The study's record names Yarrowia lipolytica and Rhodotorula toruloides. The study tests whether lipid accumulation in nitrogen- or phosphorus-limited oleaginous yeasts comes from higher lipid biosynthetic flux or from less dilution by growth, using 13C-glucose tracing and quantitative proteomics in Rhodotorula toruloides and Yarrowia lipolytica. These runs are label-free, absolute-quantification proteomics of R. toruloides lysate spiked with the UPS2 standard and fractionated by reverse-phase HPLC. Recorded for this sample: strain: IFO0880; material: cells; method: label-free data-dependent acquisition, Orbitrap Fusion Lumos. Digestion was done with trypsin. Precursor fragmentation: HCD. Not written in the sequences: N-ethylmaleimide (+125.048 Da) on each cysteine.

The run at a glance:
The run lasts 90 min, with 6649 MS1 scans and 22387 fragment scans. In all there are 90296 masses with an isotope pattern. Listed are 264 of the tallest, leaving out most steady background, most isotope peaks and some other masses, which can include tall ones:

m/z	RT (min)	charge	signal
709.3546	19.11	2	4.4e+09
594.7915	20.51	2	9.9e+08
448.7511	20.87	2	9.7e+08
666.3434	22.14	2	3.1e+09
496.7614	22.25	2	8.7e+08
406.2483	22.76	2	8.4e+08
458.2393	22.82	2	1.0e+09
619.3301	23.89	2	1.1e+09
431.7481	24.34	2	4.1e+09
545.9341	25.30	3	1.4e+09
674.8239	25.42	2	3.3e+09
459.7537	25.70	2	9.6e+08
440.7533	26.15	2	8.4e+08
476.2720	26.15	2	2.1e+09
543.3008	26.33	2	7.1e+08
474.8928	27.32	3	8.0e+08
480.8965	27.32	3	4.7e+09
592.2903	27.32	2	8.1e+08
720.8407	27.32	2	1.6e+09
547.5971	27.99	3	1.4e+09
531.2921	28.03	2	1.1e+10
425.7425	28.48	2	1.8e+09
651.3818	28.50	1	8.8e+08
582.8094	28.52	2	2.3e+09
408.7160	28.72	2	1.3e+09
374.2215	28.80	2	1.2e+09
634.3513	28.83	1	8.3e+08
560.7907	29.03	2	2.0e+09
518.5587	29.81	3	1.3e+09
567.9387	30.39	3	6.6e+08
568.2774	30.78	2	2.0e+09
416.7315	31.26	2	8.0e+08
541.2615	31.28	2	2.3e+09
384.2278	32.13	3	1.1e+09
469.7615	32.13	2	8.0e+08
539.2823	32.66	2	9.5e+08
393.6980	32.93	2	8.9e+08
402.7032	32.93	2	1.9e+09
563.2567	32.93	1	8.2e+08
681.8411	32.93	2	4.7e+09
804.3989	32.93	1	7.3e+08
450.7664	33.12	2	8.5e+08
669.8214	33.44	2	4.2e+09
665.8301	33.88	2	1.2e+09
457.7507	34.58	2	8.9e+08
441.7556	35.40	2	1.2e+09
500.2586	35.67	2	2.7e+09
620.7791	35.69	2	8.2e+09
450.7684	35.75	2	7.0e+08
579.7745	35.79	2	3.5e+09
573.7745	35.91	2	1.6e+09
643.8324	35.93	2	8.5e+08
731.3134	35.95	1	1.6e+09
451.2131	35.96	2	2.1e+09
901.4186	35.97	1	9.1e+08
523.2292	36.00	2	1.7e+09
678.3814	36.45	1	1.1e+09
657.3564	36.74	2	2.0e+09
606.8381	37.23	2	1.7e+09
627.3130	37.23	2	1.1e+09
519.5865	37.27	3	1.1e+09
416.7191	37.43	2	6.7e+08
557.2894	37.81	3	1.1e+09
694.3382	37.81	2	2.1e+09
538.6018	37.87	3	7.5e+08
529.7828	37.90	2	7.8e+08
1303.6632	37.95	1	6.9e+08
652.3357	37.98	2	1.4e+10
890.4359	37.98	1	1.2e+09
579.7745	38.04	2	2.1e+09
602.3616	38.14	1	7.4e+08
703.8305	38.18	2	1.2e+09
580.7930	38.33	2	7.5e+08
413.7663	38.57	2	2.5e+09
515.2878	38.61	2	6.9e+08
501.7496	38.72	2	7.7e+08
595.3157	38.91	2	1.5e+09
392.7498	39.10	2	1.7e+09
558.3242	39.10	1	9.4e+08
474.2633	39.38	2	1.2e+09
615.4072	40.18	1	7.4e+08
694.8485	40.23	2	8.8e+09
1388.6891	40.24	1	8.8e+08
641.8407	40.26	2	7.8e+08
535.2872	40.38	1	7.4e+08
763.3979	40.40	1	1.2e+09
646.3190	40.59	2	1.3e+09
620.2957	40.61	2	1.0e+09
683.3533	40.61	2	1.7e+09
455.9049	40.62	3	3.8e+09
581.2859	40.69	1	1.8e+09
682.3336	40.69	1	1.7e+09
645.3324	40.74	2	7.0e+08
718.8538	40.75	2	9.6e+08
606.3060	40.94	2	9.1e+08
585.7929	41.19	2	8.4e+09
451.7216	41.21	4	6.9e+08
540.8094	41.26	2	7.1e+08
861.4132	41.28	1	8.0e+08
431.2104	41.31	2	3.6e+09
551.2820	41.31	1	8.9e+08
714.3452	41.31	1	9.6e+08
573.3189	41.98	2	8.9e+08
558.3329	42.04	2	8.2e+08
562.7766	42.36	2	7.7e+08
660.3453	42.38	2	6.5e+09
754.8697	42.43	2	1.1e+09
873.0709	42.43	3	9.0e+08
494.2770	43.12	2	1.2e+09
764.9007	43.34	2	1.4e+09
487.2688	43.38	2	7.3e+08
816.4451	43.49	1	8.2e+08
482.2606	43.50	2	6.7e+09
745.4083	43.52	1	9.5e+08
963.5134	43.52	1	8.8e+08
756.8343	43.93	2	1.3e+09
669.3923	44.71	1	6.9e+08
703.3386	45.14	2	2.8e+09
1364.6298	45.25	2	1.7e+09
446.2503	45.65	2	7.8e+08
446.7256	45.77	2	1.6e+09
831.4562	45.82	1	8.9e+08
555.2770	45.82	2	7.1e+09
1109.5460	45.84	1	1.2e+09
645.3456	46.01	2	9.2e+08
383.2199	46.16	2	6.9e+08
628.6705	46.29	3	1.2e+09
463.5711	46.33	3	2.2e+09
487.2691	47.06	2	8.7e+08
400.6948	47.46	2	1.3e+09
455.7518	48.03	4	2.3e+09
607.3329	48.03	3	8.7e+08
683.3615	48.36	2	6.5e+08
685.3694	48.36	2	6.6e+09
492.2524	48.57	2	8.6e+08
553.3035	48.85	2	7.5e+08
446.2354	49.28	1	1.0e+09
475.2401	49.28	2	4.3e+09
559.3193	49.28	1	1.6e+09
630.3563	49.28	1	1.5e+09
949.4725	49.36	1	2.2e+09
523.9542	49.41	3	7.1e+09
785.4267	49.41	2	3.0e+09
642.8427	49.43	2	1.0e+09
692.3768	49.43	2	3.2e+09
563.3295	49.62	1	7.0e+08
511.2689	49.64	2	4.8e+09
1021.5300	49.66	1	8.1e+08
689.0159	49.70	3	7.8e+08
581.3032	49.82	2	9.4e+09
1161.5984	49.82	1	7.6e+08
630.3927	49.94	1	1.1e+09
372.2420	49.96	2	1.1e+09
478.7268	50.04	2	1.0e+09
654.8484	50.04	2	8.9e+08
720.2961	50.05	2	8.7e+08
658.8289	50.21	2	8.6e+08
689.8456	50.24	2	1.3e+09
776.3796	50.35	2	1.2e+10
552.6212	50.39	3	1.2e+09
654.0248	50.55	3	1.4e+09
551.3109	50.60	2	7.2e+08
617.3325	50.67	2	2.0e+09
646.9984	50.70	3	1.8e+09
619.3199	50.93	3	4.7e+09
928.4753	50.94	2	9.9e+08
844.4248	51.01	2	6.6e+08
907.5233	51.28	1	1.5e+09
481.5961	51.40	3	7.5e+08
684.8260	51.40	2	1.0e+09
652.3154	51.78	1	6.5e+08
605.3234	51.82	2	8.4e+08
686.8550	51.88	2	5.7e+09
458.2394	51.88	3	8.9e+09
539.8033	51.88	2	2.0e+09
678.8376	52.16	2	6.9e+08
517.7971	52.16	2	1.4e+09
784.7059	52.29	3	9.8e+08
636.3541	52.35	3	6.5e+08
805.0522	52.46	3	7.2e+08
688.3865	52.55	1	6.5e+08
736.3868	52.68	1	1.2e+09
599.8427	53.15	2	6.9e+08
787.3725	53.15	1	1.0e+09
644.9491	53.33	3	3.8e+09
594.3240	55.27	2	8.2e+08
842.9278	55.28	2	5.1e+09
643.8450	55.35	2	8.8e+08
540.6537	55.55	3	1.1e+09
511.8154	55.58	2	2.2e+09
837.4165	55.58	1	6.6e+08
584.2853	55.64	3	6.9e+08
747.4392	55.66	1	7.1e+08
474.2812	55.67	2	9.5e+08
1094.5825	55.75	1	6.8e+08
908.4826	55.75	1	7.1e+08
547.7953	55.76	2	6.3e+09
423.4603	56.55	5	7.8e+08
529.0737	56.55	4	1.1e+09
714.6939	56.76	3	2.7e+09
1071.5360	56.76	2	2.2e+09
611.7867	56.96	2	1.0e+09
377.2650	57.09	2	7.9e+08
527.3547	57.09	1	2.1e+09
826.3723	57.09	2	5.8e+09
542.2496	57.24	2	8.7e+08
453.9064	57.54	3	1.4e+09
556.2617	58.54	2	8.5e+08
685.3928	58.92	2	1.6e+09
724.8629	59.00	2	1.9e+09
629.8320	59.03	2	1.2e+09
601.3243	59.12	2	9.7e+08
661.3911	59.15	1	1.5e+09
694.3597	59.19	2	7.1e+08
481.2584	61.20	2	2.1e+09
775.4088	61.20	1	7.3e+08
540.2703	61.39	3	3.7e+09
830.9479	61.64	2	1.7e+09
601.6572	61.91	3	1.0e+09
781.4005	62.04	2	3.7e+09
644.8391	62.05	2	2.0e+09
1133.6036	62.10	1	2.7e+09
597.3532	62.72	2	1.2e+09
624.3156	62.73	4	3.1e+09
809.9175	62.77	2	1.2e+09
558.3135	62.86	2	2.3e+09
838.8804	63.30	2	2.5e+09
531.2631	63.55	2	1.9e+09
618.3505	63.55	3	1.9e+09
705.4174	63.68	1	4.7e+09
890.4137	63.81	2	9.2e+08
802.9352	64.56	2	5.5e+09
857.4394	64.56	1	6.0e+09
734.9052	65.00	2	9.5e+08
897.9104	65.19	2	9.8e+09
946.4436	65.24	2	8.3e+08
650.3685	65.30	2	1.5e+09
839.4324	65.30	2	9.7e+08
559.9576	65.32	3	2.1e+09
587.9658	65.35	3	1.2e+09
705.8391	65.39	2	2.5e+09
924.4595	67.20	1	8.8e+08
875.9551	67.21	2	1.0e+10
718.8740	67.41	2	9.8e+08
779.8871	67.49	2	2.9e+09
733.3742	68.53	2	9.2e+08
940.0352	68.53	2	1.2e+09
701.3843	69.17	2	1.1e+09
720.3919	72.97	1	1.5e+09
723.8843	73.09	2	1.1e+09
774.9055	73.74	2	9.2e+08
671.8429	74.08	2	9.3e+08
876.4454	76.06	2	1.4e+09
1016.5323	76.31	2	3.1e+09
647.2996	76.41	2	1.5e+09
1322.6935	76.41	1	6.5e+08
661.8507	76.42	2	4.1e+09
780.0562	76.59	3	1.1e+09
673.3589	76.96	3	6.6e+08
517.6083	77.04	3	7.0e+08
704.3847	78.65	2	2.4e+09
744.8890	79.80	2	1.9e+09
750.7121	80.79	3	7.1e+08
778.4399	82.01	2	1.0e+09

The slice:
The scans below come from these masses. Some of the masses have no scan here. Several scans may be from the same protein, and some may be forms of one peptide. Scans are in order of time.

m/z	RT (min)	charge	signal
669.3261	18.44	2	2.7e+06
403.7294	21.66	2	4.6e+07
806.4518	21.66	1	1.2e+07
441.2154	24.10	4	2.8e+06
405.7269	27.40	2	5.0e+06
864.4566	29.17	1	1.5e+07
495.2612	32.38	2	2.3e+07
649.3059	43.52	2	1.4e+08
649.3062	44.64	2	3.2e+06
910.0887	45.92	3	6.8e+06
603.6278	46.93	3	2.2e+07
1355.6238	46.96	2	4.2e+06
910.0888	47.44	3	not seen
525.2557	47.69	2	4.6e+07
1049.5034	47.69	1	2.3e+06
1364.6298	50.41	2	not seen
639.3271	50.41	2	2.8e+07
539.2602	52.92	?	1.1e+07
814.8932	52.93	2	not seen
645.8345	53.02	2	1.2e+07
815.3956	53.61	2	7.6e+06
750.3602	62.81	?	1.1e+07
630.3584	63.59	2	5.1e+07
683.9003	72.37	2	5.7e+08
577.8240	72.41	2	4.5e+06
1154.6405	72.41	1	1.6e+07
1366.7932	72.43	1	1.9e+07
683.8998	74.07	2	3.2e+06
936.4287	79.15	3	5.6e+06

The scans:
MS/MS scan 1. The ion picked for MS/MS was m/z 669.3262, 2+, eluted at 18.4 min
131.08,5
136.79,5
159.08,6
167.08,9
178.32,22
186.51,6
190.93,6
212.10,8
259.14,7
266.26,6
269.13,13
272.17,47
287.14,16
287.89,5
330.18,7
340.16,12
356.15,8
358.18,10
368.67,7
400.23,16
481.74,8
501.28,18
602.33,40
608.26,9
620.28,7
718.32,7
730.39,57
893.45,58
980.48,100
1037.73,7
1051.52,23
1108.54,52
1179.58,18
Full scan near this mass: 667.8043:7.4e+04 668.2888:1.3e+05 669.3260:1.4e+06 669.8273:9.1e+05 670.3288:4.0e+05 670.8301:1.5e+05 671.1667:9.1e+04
Labelled peaks:
ion	m/z
y2 +PR	272.17
y3 +Q	400.23
y4 +T	501.28
y5 +T	602.33
y6 +Q	730.39
y7 +Y	893.45
y8 +S	980.48
y9 +A	1051.52
y10 +G	1108.54
y11 +A	1179.58
b2 +AS	159.08
b4 +AG	287.14
b5 +A	358.18
b7 +SY	608.26
y8-H2O(2+)	481.74
b3-H2O	212.10
b4-H2O	269.13
b5-H2O	340.16
b8-H2O	718.32
a2	131.08
a5	330.18
Sequence: ASAGASYQTTQPR
How sure: 99%

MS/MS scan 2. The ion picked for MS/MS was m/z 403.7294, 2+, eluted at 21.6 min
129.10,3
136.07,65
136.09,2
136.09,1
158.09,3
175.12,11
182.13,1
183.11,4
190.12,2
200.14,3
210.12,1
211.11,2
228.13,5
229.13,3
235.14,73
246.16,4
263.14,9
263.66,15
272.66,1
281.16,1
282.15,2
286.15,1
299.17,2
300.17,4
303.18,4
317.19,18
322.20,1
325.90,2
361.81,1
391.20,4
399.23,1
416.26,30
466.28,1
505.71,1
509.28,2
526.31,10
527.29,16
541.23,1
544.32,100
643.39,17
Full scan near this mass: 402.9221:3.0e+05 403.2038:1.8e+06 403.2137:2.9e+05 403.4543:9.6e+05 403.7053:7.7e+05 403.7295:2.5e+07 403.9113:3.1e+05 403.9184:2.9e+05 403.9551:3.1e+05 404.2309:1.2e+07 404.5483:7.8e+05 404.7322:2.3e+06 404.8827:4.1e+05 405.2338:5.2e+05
Labelled peaks:
ion	m/z
y1 +R	175.12
y2 +A	246.16
y3 +A	317.19
y4 +V	416.26
y5 +Q	544.32
y5(2+)	272.66
y6 +V	643.39
y6(2+)	322.20
b2 +YV	263.14
b3 +Q	391.20
y1-NH3	158.09
y2-NH3	229.13
y3-NH3	300.17
y4-NH3	399.23
y5-NH3	527.29
a2	235.14
int. VQ-CO	200.14
int. VQ	228.13
int. QVA	299.17
imm. Y	136.07
Sequence: YVQVAAR
How sure: 99%

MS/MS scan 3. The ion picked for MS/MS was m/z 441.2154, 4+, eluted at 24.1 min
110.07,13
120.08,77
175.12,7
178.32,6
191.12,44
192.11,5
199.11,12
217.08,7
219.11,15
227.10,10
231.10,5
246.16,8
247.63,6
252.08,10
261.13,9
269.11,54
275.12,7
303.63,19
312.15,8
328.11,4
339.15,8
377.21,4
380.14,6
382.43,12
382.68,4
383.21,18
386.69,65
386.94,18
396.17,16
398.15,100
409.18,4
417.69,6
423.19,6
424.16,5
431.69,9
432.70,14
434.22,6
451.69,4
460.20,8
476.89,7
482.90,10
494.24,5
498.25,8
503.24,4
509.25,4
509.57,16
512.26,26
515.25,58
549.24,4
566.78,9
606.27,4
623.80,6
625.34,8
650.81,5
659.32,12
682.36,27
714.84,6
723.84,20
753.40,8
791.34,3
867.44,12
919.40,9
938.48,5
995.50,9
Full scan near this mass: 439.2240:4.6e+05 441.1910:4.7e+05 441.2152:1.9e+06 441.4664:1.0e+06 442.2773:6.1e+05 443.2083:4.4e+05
Labelled peaks:
ion	m/z
y1 +R	175.12
y2 +A	246.16
y3 +H	383.21
y3(2+)	192.11
y4 +E	512.26
y5 +L	625.34
y6 +G	682.36
y7 +A	753.40
y7(2+)	377.21
y8 +N	867.44
y8(2+)	434.22
y9 +A	938.48
y10 +G	995.50
y10(2+)	498.25
y11(2+) +H	566.78
y12(2+) +N	623.80
y13(2+) +A	659.32
y14(2+) +E	723.84
y14(3+)	482.90
y15(3+) +P	515.25
y15(4+)	386.69
b2 +FA	219.11
y4-H2O	494.24
y4-H2O(2+)	247.63
y13-NH3(2+)	650.81
y14-H2O(2+)	714.84
a2	191.12
int. PE-CO	199.11
int. PE	227.10
int. PEANH	549.24
imm. H	110.07
imm. F	120.08
y15(4+) isotope	386.94
Sequence: FAPEANHGANAGLEHAR
How sure: 99%

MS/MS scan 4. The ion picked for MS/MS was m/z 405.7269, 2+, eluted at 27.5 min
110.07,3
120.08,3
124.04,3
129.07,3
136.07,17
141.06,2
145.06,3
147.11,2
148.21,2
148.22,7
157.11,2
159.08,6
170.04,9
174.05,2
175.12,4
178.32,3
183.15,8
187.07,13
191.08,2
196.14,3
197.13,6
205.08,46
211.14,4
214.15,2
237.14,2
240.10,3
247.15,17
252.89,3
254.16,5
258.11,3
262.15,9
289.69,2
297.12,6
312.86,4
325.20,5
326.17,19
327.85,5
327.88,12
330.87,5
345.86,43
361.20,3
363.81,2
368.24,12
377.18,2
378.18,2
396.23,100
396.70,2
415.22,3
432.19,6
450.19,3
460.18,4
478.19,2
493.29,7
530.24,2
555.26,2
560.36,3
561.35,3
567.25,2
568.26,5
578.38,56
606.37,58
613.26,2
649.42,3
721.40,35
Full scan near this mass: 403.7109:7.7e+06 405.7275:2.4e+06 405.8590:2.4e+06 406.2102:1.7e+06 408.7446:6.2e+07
Labelled peaks:
ion	m/z
y2 +DA	205.08
y4 +PI	415.22
b2 +RP	254.16
b3 +A	325.20
b4 +A	396.23
b5 +P	493.29
b5(2+)	247.15
b6 +I	606.37
b7 +D	721.40
b7(2+)	361.20
y2-H2O	187.07
b2-NH3	237.14
a4	368.24
a6	578.38
int. PI-CO	183.15
int. PI	211.14
int. PID	326.17
Sequence: RPAAPIDA
How sure: 98%

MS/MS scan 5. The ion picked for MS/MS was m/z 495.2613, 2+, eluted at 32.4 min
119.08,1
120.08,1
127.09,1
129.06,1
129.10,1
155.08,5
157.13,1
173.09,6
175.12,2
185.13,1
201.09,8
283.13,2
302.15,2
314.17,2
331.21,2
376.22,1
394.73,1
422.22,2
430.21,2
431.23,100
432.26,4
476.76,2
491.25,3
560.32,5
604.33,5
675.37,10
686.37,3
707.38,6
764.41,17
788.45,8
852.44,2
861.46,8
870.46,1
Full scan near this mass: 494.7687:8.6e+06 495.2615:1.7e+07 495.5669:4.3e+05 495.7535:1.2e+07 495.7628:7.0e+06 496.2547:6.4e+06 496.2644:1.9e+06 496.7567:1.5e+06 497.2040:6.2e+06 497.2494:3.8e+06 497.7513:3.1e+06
Labelled peaks:
ion	m/z
y1 +R	175.12
y3 +GV	331.21
y4 +T	432.26
y5 +Q	560.32
y6 +F	707.38
y7 +G	764.41
y8 +P	861.46
y8(2+)	431.23
b2 +GA	129.06
b5 +PGF	430.21
y8-H2O(2+)	422.22
int. PG-CO	127.09
int. PG	155.08
int. PGF	302.15
imm. F	120.08
Sequence: GAPGFQTGVR
How sure: 99%
Apparently also in the isolation window: AEIAIDTQK, 2+, precursor 494.77. Ions: b2 201.09, b3 314.17, y3 376.22, y4 491.25, y5 604.33, y6 675.37, y7 788.45

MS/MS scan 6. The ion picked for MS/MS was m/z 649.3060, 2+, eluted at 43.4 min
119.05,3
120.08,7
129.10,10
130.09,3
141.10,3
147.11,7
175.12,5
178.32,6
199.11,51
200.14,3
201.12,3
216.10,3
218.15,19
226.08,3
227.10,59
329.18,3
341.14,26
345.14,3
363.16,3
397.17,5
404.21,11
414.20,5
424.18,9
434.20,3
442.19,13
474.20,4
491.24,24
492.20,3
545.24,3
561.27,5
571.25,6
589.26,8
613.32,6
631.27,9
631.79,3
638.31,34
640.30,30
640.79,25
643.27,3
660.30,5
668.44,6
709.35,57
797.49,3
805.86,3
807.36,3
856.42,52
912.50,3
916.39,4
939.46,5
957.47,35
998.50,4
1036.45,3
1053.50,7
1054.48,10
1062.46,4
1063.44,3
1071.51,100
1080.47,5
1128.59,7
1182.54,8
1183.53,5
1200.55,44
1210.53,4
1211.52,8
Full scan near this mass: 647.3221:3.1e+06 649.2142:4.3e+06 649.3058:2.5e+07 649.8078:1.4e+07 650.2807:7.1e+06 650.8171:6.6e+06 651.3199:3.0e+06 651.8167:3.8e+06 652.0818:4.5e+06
Labelled peaks:
ion	m/z
y1 +K	147.11
y2 +A	218.15
y4 +GE	404.21
y5 +S	491.24
y6 +F	638.31
y7 +A	709.35
y8 +F	856.42
y9 +T	957.47
y10 +N	1071.51
y11 +E	1200.55
b2 +PE	227.10
b3 +N	341.14
b4 +T	442.19
b5 +F	589.26
b6 +A	660.30
b7 +F	807.36
b10 +SGE	1080.47
y1-H2O	129.10
y1-NH3	130.09
y2-H2O	200.14
y2-NH3	201.12
y3-H2O	329.18
y9-H2O	939.46
y10-H2O	1053.50
y10-NH3	1054.48
y11-H2O	1182.54
y11-NH3	1183.53
b4-H2O	424.18
b5-H2O	571.25
b6-NH3	643.27
b10-H2O	1062.46
b10-NH3	1063.44
a2	199.11
a4	414.20
a5	561.27
parent-H2O(2+)	640.30
parent-NH3(2+)	640.79
int. NT	216.10
int. NTF	363.16
int. NTFA	434.20
int. ENTF	492.20
imm. F	120.08
Sequence: PENTFAFSGEAK
How sure: 99%

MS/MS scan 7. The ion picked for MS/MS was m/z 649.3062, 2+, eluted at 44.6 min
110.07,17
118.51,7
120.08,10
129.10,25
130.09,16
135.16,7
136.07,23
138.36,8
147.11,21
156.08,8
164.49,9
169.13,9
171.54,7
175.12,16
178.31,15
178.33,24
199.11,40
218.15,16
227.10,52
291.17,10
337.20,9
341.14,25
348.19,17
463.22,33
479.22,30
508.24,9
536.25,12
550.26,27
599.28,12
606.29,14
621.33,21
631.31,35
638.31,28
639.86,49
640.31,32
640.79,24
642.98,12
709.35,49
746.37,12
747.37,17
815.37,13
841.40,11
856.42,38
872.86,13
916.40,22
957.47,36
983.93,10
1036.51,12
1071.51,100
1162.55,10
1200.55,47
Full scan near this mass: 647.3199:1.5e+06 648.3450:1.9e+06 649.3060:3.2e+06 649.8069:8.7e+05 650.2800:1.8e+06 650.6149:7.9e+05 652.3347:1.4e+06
The same precursor as scan 6. The peaks in common include that scan's y1, y2, y6, y7, y8, y9, y10 and y11.
Labelled peaks:
ion	m/z
y1 +K	147.11
y2 +A	218.15
y6	638.31
y7 +A	709.35
y8 +F	856.42
y9 +T	957.47
y10 +N	1071.51
y11 +E	1200.55
b2 +PE	227.10
b3 +N	341.14
y1-H2O	129.10
y1-NH3	130.09
a2	199.11
parent-NH3(2+)	640.79
imm. F	120.08
Sequence: PENTFAFSGEAK
How sure: 99%

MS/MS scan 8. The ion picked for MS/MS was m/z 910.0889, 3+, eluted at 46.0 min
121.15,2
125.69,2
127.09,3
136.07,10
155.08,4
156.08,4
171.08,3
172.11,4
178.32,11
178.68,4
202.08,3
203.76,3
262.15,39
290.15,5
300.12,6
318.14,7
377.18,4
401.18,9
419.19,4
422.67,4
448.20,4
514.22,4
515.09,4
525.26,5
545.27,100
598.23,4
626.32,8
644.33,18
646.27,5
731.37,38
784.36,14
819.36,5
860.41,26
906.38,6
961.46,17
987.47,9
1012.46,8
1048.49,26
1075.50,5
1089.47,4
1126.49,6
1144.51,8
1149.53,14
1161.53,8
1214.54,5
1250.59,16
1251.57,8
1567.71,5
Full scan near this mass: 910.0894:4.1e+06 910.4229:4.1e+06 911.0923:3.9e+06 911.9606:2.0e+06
Labelled peaks:
ion	m/z
y2 +SR	262.15
y3 +D	377.18
y5 +PA	545.27
y7 +SV	731.37
y8 +E	860.41
y9 +T	961.46
y10 +S	1048.49
y11 +T	1149.53
y12 +T	1250.59
y15 +PGY	1567.71
y15(2+)	784.36
b6	644.33
b9 +TNQ	987.47
b11 +SS	1161.53
y16-NH3(2+)	819.36
b5-H2O	525.26
b6-H2O	626.32
b11-NH3	1144.51
int. PG-CO	127.09
int. PG	155.08
int. PGY	318.14
int. PGYT	419.19
imm. Y	136.07
Sequence: IDISNTTNQSSPGYTTSTESVPADSR
How sure: 90%

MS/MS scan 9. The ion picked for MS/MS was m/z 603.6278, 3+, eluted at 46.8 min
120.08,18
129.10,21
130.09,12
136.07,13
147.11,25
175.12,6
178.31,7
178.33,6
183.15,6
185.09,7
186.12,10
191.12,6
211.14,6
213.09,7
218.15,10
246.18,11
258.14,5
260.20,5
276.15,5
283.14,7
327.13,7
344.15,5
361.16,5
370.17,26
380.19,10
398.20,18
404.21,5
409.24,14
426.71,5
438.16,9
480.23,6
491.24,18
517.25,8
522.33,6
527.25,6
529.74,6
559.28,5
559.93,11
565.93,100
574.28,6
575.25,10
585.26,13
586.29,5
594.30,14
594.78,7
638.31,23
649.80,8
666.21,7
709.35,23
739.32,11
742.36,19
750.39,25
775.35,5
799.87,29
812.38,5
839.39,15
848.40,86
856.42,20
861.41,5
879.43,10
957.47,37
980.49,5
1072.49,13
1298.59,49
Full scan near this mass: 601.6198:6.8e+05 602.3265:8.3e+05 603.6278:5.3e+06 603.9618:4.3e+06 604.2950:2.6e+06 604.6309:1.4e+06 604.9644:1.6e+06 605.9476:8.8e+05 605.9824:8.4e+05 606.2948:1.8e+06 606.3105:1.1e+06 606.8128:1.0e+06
Against scan 7, the neutral mass is about 511.26 Da heavier. Recurring here: that scan's y1, y2, y6, y7, y8 and y9.
Labelled peaks:
ion	m/z
y1 +K	147.11
y2 +A	218.15
y4 +GE	404.21
y5 +S	491.24
y6 +F	638.31
y7 +A	709.35
y8 +F	856.42
y9 +T	957.47
y10 +N(deam)	1072.49
y12 +PE	1298.59
y12(2+)	649.80
y14(2+) +GK	742.36
y15(2+) +D	799.87
y16(2+) +P	848.40
y16(3+)	565.93
b2 +IP	211.14
b8(2+)	426.71
b11(2+) +TFA	586.29
y1-H2O	129.10
y1-NH3	130.09
y8-NH3	839.39
a2	183.15
int. PD-CO	185.09
int. GK	186.12
int. PD	213.09
int. PDGK	398.20
imm. F	120.08
Sequence: IPDGKPEN(deam)TFAFSGEAK
How sure: 98%

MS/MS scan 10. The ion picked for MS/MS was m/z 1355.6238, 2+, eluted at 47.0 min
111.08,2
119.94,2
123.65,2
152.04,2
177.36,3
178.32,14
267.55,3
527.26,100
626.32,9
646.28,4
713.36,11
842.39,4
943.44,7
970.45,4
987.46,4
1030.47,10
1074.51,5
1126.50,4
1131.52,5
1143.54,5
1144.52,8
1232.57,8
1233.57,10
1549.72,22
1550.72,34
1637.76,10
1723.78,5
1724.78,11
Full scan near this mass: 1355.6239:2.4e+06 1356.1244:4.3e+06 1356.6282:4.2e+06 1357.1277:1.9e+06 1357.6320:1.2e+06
Labelled peaks:
ion	m/z
y5	527.26
y6 +V	626.32
y7 +S	713.36
y8 +E	842.39
y9 +T	943.44
y10 +S	1030.47
y11 +T	1131.52
y12 +T	1232.57
y15 +PGY	1549.72
y17 +SS	1723.78
b9	987.46
b10 +S	1074.51
b9-NH3	970.45
b11-H2O	1143.54
b11-NH3	1144.52
y12 isotope	1233.57
y15 isotope	1550.72
Sequence: IDISNTTNQSSPGYTTSTESVPAD(-h2o)SR
How sure: 20%
Not ruled out: IDISNTTNQSSPGYTTSTESVPADS(-h2o)R (confidence 15%)
Localization is not certain.

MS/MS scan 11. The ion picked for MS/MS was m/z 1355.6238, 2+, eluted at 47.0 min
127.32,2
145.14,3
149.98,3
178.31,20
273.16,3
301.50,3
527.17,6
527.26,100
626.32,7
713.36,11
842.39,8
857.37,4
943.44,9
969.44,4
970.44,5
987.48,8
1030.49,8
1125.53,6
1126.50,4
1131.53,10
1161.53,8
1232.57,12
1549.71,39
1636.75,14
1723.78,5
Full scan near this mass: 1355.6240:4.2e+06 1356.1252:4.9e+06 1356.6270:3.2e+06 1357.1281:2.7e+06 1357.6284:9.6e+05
Labelled peaks:
ion	m/z
y5	527.26
y6 +V	626.32
y7 +S	713.36
y8 +E	842.39
y9 +T	943.44
y10 +S	1030.49
y11 +T	1131.53
y12 +T	1232.57
y15 +PGY	1549.71
y16 +S	1636.75
y17 +S	1723.78
b9	987.48
b11 +SS	1161.53
b9-NH3	970.44
Sequence: IDISNTTNQSSPGYTTSTESVPAD(-h2o)SR
How sure: 20%
Not ruled out: IDISNTTNQSSPGYTTSTESVPADS(-h2o)R (confidence 15%)
Localization is not certain.

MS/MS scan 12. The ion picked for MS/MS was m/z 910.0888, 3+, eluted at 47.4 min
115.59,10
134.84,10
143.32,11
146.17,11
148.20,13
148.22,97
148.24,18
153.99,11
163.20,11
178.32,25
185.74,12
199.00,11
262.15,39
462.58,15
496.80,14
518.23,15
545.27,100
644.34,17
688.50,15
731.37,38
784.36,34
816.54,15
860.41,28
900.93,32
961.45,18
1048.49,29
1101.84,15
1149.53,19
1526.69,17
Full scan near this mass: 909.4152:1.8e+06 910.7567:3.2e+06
Same precursor as scan 8. Recurring here: scan 8's y2, y5, y7, y8, y9, y10, y11 and y15(2+).
Labelled peaks:
ion	m/z
y2 +SR	262.15
y5 +PAD	545.27
y7 +SV	731.37
y8 +E	860.41
y9 +T	961.45
y10 +S	1048.49
y11 +T	1149.53
y15(2+)	784.36
Sequence: IDISNTTNQSSPGYTTSTESVPADSR
How sure: 90%

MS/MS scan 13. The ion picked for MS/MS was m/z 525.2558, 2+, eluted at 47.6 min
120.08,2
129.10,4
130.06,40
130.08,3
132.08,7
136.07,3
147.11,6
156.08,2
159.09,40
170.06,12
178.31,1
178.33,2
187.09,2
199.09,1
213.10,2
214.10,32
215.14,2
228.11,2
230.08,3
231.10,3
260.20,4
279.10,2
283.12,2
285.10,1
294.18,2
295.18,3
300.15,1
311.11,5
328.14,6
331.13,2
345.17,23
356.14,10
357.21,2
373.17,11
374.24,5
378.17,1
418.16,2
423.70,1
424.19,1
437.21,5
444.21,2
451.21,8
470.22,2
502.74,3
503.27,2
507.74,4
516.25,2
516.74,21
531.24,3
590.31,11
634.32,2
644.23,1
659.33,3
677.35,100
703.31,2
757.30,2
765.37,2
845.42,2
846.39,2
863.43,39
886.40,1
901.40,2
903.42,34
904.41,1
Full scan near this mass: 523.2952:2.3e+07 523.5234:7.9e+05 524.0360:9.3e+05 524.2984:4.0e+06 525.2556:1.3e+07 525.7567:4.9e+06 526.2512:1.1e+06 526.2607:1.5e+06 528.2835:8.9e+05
Labelled peaks:
ion	m/z
y1 +K	147.11
y2 +L	260.20
y3 +N	374.24
y5 +SE	590.31
y6 +S	677.35
y7 +W	863.43
b2 +WW	373.17
y1-H2O	129.10
y1-NH3	130.08
y3-NH3	357.21
y6-H2O	659.33
y7-H2O	845.42
y7-NH3	846.39
y7-NH3(2+)	423.70
a2	345.17
parent-H2O(2+)	516.25
parent-NH3(2+)	516.74
int. SEN	331.13
int. SSEN	418.16
imm. W	159.09
Sequence: WWSSENLK
How sure: 99%

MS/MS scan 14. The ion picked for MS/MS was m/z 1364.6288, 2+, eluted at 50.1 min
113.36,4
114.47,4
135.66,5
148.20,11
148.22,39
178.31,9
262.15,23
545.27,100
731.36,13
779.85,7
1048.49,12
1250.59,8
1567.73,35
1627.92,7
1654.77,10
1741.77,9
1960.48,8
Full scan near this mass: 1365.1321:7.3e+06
The same neutral mass as scan 12, at another charge, but 3 min later. The peaks in common include scan 12's y2, y5, y7 and y10.
Labelled peaks:
ion	m/z
y2 +SR	262.15
y5 +PAD	545.27
y7 +SV	731.36
y10 +STE	1048.49
y12 +TT	1250.59
y15 +PGY	1567.73
y16 +S	1654.77
y17 +S	1741.77
Sequence: IDISNTTNQSSPGYTTSTESVPADSR
How sure: 90%

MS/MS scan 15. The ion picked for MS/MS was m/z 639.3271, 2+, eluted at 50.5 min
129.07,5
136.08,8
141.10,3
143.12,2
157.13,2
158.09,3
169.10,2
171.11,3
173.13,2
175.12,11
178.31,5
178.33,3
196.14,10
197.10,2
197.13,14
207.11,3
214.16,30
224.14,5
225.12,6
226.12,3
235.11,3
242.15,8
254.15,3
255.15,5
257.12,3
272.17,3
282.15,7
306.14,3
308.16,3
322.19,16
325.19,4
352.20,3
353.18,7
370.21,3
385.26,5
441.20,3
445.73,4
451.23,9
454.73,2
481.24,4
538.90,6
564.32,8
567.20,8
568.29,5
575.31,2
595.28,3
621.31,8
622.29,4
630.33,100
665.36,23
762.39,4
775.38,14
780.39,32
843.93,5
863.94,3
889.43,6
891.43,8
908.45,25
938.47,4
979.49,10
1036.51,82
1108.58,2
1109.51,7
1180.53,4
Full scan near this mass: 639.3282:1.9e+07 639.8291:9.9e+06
Labelled peaks:
ion	m/z
y1 +R	175.12
y2 +F	322.19
y3 +E	451.23
y4 +L	564.32
y5 +T	665.36
y6 +N(deam)	780.39
y7 +Q	908.45
y7(2+)	454.73
y8 +A	979.49
y9 +G	1036.51
y10(2+) +I	575.31
b2 +QI	242.15
b4 +GA	370.21
y1-NH3	158.09
y6-H2O	762.39
y7-NH3	891.43
y7-H2O(2+)	445.73
b2-H2O	224.14
b2-NH3	225.12
b3-NH3	282.15
b4-H2O	352.20
b4-NH3	353.18
b5-NH3	481.24
b9-H2O	938.47
a2	214.16
parent-H2O(2+)	630.33
int. GA	129.07
int. IG-CO	143.12
int. IG	171.11
int. GAQ	257.12
Sequence: QIGAQN(deam)TLEFR
How sure: 99%

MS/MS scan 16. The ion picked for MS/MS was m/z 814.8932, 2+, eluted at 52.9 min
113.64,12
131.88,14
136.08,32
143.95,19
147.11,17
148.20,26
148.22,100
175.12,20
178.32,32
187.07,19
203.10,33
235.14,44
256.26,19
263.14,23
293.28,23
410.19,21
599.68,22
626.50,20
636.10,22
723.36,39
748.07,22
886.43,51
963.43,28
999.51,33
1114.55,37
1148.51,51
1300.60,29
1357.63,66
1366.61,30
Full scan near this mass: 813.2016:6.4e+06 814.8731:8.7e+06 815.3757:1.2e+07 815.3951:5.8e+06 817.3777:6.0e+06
Labelled peaks:
ion	m/z
y1 +K	147.11
y6	723.36
y7 +Y	886.43
y8 +L	999.51
y9 +D	1114.55
y11 +GE	1300.60
y12 +G	1357.63
b10	963.43
imm. Y	136.08
Sequence: ASIGGEDLYGQVEYK
How sure: 99%

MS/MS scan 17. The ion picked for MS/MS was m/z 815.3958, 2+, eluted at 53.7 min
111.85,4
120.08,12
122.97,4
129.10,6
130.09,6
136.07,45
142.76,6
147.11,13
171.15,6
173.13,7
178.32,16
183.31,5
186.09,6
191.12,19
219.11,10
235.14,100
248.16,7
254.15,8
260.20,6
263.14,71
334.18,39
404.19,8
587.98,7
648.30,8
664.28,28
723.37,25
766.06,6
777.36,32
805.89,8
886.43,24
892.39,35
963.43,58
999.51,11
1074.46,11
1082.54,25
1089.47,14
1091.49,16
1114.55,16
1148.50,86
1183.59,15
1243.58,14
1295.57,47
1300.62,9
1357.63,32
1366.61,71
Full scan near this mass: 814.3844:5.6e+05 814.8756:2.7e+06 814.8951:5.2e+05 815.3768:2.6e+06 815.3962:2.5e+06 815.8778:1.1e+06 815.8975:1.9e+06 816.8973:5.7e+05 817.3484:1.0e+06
Labelled peaks:
ion	m/z
y1 +K	147.11
y6	723.37
y7 +Y	886.43
y8 +L	999.51
y9 +D	1114.55
y10 +E	1243.58
y11 +G	1300.62
y12 +G	1357.63
b10	963.43
b11 +Q	1091.49
y1-H2O	129.10
y1-NH3	130.09
b3-H2O	254.15
b11-NH3	1074.46
parent-H2O(2+)	805.89
int. LYG	334.18
imm. Y	136.07
Sequence: ASIGGEDLYGQVEYK selected as M+1
How sure: 99%

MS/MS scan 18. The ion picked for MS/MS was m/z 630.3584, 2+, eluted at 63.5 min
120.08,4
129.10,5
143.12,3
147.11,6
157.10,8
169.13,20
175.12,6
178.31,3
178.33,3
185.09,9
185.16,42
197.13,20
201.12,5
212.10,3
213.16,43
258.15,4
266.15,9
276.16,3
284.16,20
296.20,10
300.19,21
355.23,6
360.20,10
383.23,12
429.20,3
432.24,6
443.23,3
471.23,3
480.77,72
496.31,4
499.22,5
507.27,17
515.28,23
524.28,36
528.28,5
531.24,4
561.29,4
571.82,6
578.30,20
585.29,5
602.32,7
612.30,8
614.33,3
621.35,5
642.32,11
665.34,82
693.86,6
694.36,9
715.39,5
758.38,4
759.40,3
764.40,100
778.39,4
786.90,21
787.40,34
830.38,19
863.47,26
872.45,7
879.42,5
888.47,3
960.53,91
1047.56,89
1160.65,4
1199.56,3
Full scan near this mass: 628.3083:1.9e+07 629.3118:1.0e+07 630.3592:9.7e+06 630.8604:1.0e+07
Labelled peaks:
ion	m/z
y1 +R	175.12
y4 +GGA	360.20
y5 +F	507.27
y6 +A	578.30
y7 +S	665.34
y8 +V	764.40
y9 +V	863.47
y9(2+)	432.24
y10 +P	960.53
y10(2+)	480.77
y11 +S	1047.56
y11(2+)	524.28
y12 +L	1160.65
b2 +VL	213.16
b3 +S	300.19
b5 +PV	496.31
y11-H2O(2+)	515.28
y12-H2O(2+)	571.82
a2	185.16
parent-H2O(2+)	621.35
int. SP-CO	157.10
int. PV-CO	169.13
int. SP	185.09
int. PV	197.13
int. LS	201.12
int. VSA	258.15
int. SPV-H2O	266.15
int. SPV	284.16
int. PVV	296.20
int. SPVV	383.23
imm. F	120.08
Sequence: VLSPVVSAFGGAR
How sure: 99%

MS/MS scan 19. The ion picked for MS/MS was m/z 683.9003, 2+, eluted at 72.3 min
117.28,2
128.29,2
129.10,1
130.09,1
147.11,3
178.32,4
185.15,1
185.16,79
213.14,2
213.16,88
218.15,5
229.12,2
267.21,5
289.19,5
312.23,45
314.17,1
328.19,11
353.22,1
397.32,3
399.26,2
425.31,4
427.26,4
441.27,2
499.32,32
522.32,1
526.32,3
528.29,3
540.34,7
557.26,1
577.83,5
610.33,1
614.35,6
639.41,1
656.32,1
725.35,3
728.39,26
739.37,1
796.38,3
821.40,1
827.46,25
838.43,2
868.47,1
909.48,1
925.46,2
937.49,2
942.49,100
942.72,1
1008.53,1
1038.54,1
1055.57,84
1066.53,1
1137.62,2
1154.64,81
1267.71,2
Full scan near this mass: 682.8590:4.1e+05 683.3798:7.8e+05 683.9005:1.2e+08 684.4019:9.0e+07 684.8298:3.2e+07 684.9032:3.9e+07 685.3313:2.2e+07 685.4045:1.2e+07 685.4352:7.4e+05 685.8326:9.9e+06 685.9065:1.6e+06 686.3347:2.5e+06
Labelled peaks:
ion	m/z
y1 +K	147.11
y2 +A	218.15
y3 +A	289.19
y5 +PL	499.32
y6 +D	614.35
y7 +N	728.39
y8 +V	827.46
y9 +D	942.49
y10 +I	1055.57
y10(2+)	528.29
y11 +V	1154.64
y11(2+)	577.83
b2 +VI	213.16
b3 +V	312.23
b4 +I	425.31
b5 +D	540.34
b6 +V	639.41
b8 +ND	868.47
y1-H2O	129.10
y1-NH3	130.09
y9-NH3	925.46
y11-NH3	1137.62
a2	185.16
a4	397.32
int. ID	229.12
int. VID	328.19
int. PLAA	353.22
int. VIDV	427.26
int. IVID	441.27
Sequence: VIVIDVNDPLAAK
How sure: 99%

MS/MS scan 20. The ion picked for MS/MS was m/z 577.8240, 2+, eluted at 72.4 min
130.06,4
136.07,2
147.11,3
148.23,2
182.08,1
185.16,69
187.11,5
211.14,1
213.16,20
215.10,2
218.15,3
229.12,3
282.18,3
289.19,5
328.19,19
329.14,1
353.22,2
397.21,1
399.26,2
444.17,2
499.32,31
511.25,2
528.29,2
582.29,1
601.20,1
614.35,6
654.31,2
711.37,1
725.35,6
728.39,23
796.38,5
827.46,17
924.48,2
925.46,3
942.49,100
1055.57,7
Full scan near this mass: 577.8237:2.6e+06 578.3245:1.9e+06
Compared with scan 19, this peptide measures about 212.15 Da lighter. The two peak together, so the shorter may have broken off the longer in the ion source. The peaks in common include that scan's y3, y5, y6, y7, y8, y9, y10 and y10(2+). Moved by the same mass: that scan's b5 to 328.19 (b3 here).
Labelled peaks:
ion	m/z
y1 +K	147.11
y2 +A	218.15
y3 +A	289.19
y5 +PL	499.32
y6 +D	614.35
y7 +N	728.39
y8 +V	827.46
y9 +D	942.49
y10 +I	1055.57
y10(2+)	528.29
b2 +VI	213.16
b3 +D	328.19
y7-NH3	711.37
y9-H2O	924.48
y9-NH3	925.46
a2	185.16
int. DV-CO	187.11
int. PL	211.14
int. DV	215.10
int. ID	229.12
int. PLA	282.18
int. DVN	329.14
int. PLAA	353.22
int. DPLA	397.21
int. DVND	444.17
Sequence: VIDVNDPLAAK
How sure: 99%

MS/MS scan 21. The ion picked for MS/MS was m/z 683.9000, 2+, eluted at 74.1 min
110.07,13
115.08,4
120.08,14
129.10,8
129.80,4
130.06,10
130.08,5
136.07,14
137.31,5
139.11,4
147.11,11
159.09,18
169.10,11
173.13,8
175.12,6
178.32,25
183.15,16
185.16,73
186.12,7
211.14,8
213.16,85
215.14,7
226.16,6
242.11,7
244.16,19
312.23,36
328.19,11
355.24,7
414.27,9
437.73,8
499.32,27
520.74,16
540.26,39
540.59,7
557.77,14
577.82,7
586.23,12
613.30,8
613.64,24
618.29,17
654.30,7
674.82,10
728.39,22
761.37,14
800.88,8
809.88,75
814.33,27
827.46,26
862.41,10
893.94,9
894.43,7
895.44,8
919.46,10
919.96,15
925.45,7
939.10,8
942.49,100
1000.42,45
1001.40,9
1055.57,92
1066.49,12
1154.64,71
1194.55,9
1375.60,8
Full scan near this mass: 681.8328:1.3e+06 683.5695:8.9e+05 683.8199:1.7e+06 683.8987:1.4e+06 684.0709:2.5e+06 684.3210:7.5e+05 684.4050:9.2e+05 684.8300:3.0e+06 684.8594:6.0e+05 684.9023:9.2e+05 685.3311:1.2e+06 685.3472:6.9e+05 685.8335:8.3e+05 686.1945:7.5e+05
The same precursor as scan 19, but 2 min later. The peaks in common include that scan's y1, y5, y7, y8, y9, y10, y11 and y11(2+).
Labelled peaks:
ion	m/z
y1 +K	147.11
y5	499.32
y7 +ND	728.39
y8 +V	827.46
y9 +D	942.49
y10 +I	1055.57
y11 +V	1154.64
y11(2+)	577.82
b2 +VI	213.16
b3 +V	312.23
y1-H2O	129.10
y1-NH3	130.08
a2	185.16
int. PL-CO	183.15
int. PL	211.14
int. VID	328.19
Sequence: VIVIDVNDPLAAK
How sure: 99%

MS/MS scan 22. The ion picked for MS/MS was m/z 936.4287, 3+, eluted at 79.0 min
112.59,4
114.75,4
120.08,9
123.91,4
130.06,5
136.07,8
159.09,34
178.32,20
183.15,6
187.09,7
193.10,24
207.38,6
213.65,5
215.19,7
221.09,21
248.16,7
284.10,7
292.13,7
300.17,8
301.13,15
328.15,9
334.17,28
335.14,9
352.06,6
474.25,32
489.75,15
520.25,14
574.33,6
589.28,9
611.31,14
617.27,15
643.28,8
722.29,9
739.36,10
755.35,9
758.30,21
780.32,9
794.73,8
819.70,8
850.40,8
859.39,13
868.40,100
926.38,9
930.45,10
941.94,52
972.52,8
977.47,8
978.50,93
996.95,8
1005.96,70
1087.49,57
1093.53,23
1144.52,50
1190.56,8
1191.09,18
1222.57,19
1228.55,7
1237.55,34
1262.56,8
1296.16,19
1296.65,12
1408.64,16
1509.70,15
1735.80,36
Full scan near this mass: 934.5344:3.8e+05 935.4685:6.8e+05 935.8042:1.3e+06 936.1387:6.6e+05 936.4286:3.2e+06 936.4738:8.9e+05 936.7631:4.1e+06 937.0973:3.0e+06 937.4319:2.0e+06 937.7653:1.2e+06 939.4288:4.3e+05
Labelled peaks:
ion	m/z
y2 +TK	248.16
y4 +PE	474.25
y5 +H	611.31
y6 +Q	739.36
y9 +PAA	978.50
y9(2+)	489.75
y10 +D	1093.53
y11 +E	1222.57
y12 +W	1408.64
y13 +T	1509.70
y13(2+)	755.35
y15 +PQ(deam)	1735.80
y15(2+)	868.40
y16(2+) +F	941.94
y18(2+) +GA	1005.96
y19(2+) +Y	1087.49
y20(2+) +N	1144.52
y21(2+) +W	1237.55
b2 +GY	221.09
b3 +I	334.17
b4 +W	520.25
y15-H2O(2+)	859.39
y18-H2O(2+)	996.95
y21-H2O(2+)	1228.55
b5-NH3	617.27
b6-NH3	780.32
a2	193.10
int. YGA	292.13
int. IW	300.17
int. WN	301.13
int. PQ(deam)T	328.15
int. NYG	335.14
int. PQ(deam)TWED	758.30
imm. F	120.08
imm. Y	136.07
imm. W	159.09
Sequence: GYIWNYGAFPQ(deam)TWEDPAAQHPETK
How sure: 98%

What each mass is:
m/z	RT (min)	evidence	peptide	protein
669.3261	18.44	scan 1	ASAGASYQTTQPR	BY PROTMAP: gi|472587919|gb|EMS25415.1| high-glucose-regulated protein 8 [Rhodosporidium toruloides NP11] gi|647401579|emb|CDR47920.1| RHTO0S15e03664g1_1 [Rhodosporidium toruloides] (A0A0K3CLQ6)
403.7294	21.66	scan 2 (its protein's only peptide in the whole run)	YVQVAAR	FGENESH: predicted gene_5.71 protein (A0A061APW2) (rests on one peptide)
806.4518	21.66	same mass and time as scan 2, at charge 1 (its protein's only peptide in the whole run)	YVQVAAR	FGENESH: predicted gene_5.71 protein (A0A061APW2) (rests on one peptide)
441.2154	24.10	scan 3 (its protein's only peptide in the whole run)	FAPEANHGANAGLEHAR	Peroxidase (A0A0K3CBX9) (rests on one peptide)
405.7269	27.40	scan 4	RPAAPIDA	Inorganic pyrophosphatase (A0A2T0A5B7)
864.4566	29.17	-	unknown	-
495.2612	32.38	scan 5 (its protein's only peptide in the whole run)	GAPGFQTGVR	Uncharacterized protein (A0A2T0AF08) (rests on one peptide)
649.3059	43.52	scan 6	PENTFAFSGEAK	Inorganic pyrophosphatase (A0A2T0A5B7)
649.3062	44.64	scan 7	PENTFAFSGEAK	Inorganic pyrophosphatase (A0A2T0A5B7)
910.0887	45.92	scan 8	IDISNTTNQSSPGYTTSTESVPADSR	Inorganic pyrophosphatase (A0A2T0A5B7)
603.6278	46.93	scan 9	IPDGKPEN(deam)TFAFSGEAK	Inorganic pyrophosphatase (A0A2T0A5B7)
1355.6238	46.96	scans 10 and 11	IDISNTTNQSSPGYTTSTESVPAD(-h2o)SR (only a guess)	Inorganic pyrophosphatase (A0A2T0A5B7), if the peptide is right
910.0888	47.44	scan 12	IDISNTTNQSSPGYTTSTESVPADSR	Inorganic pyrophosphatase (A0A2T0A5B7)
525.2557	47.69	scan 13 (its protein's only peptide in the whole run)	WWSSENLK	DEAD/DEAH box helicase domain protein (A0A2T0A2I0) (rests on one peptide)
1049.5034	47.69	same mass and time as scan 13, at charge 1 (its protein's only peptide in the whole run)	WWSSENLK	DEAD/DEAH box helicase domain protein (A0A2T0A2I0) (rests on one peptide)
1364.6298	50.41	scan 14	IDISNTTNQSSPGYTTSTESVPADSR	Inorganic pyrophosphatase (A0A2T0A5B7)
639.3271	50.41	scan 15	QIGAQN(deam)TLEFR	Inorganic pyrophosphatase (A0A2T0A5B7)
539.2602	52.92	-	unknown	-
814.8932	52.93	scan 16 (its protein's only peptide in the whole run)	ASIGGEDLYGQVEYK	RBR-type E3 ubiquitin transferase (A0A0K3CNY1) (rests on one peptide)
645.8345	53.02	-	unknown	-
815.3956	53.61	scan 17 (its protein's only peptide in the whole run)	ASIGGEDLYGQVEYK selected as M+1	RBR-type E3 ubiquitin transferase (A0A0K3CNY1) (rests on one peptide)
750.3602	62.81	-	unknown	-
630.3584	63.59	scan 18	VLSPVVSAFGGAR	BY PROTMAP: gi|472587919|gb|EMS25415.1| high-glucose-regulated protein 8 [Rhodosporidium toruloides NP11] gi|647401579|emb|CDR47920.1| RHTO0S15e03664g1_1 [Rhodosporidium toruloides] (A0A0K3CLQ6)
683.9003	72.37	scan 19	VIVIDVNDPLAAK	Inorganic pyrophosphatase (A0A2T0A5B7)
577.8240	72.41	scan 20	VIDVNDPLAAK	Inorganic pyrophosphatase (A0A2T0A5B7)
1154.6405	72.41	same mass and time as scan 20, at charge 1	VIDVNDPLAAK	Inorganic pyrophosphatase (A0A2T0A5B7)
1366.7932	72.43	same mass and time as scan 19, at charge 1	VIVIDVNDPLAAK	Inorganic pyrophosphatase (A0A2T0A5B7)
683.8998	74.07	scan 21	VIVIDVNDPLAAK	Inorganic pyrophosphatase (A0A2T0A5B7)
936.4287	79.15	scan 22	GYIWNYGAFPQ(deam)TWEDPAAQHPETK	Inorganic pyrophosphatase (A0A2T0A5B7)

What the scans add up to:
- Scans 1 and 18: 2 peptides of BY PROTMAP: gi|472587919|gb|EMS25415.1| high-glucose-regulated protein 8 [Rhodosporidium toruloides NP11] gi|647401579|emb|CDR47920.1| RHTO0S15e03664g1_1 [Rhodosporidium toruloides] (FGENESH: predicted gene_7.387, A0A0K3CLQ6). These scans cover residues 322-334 and 497-509 of its 1146 residues.
- Scans 4, 6, 7, 8, 9, 12, 14, 15, 19, 20, 21 and 22: 8 peptides of Inorganic pyrophosphatase (AAT19DRAFT_15879, A0A2T0A5B7). These scans cover residues 7-17, 89-112, 156-168, 195-211 and 240-273 of its 286 residues. Scans 10 and 11 may belong here too.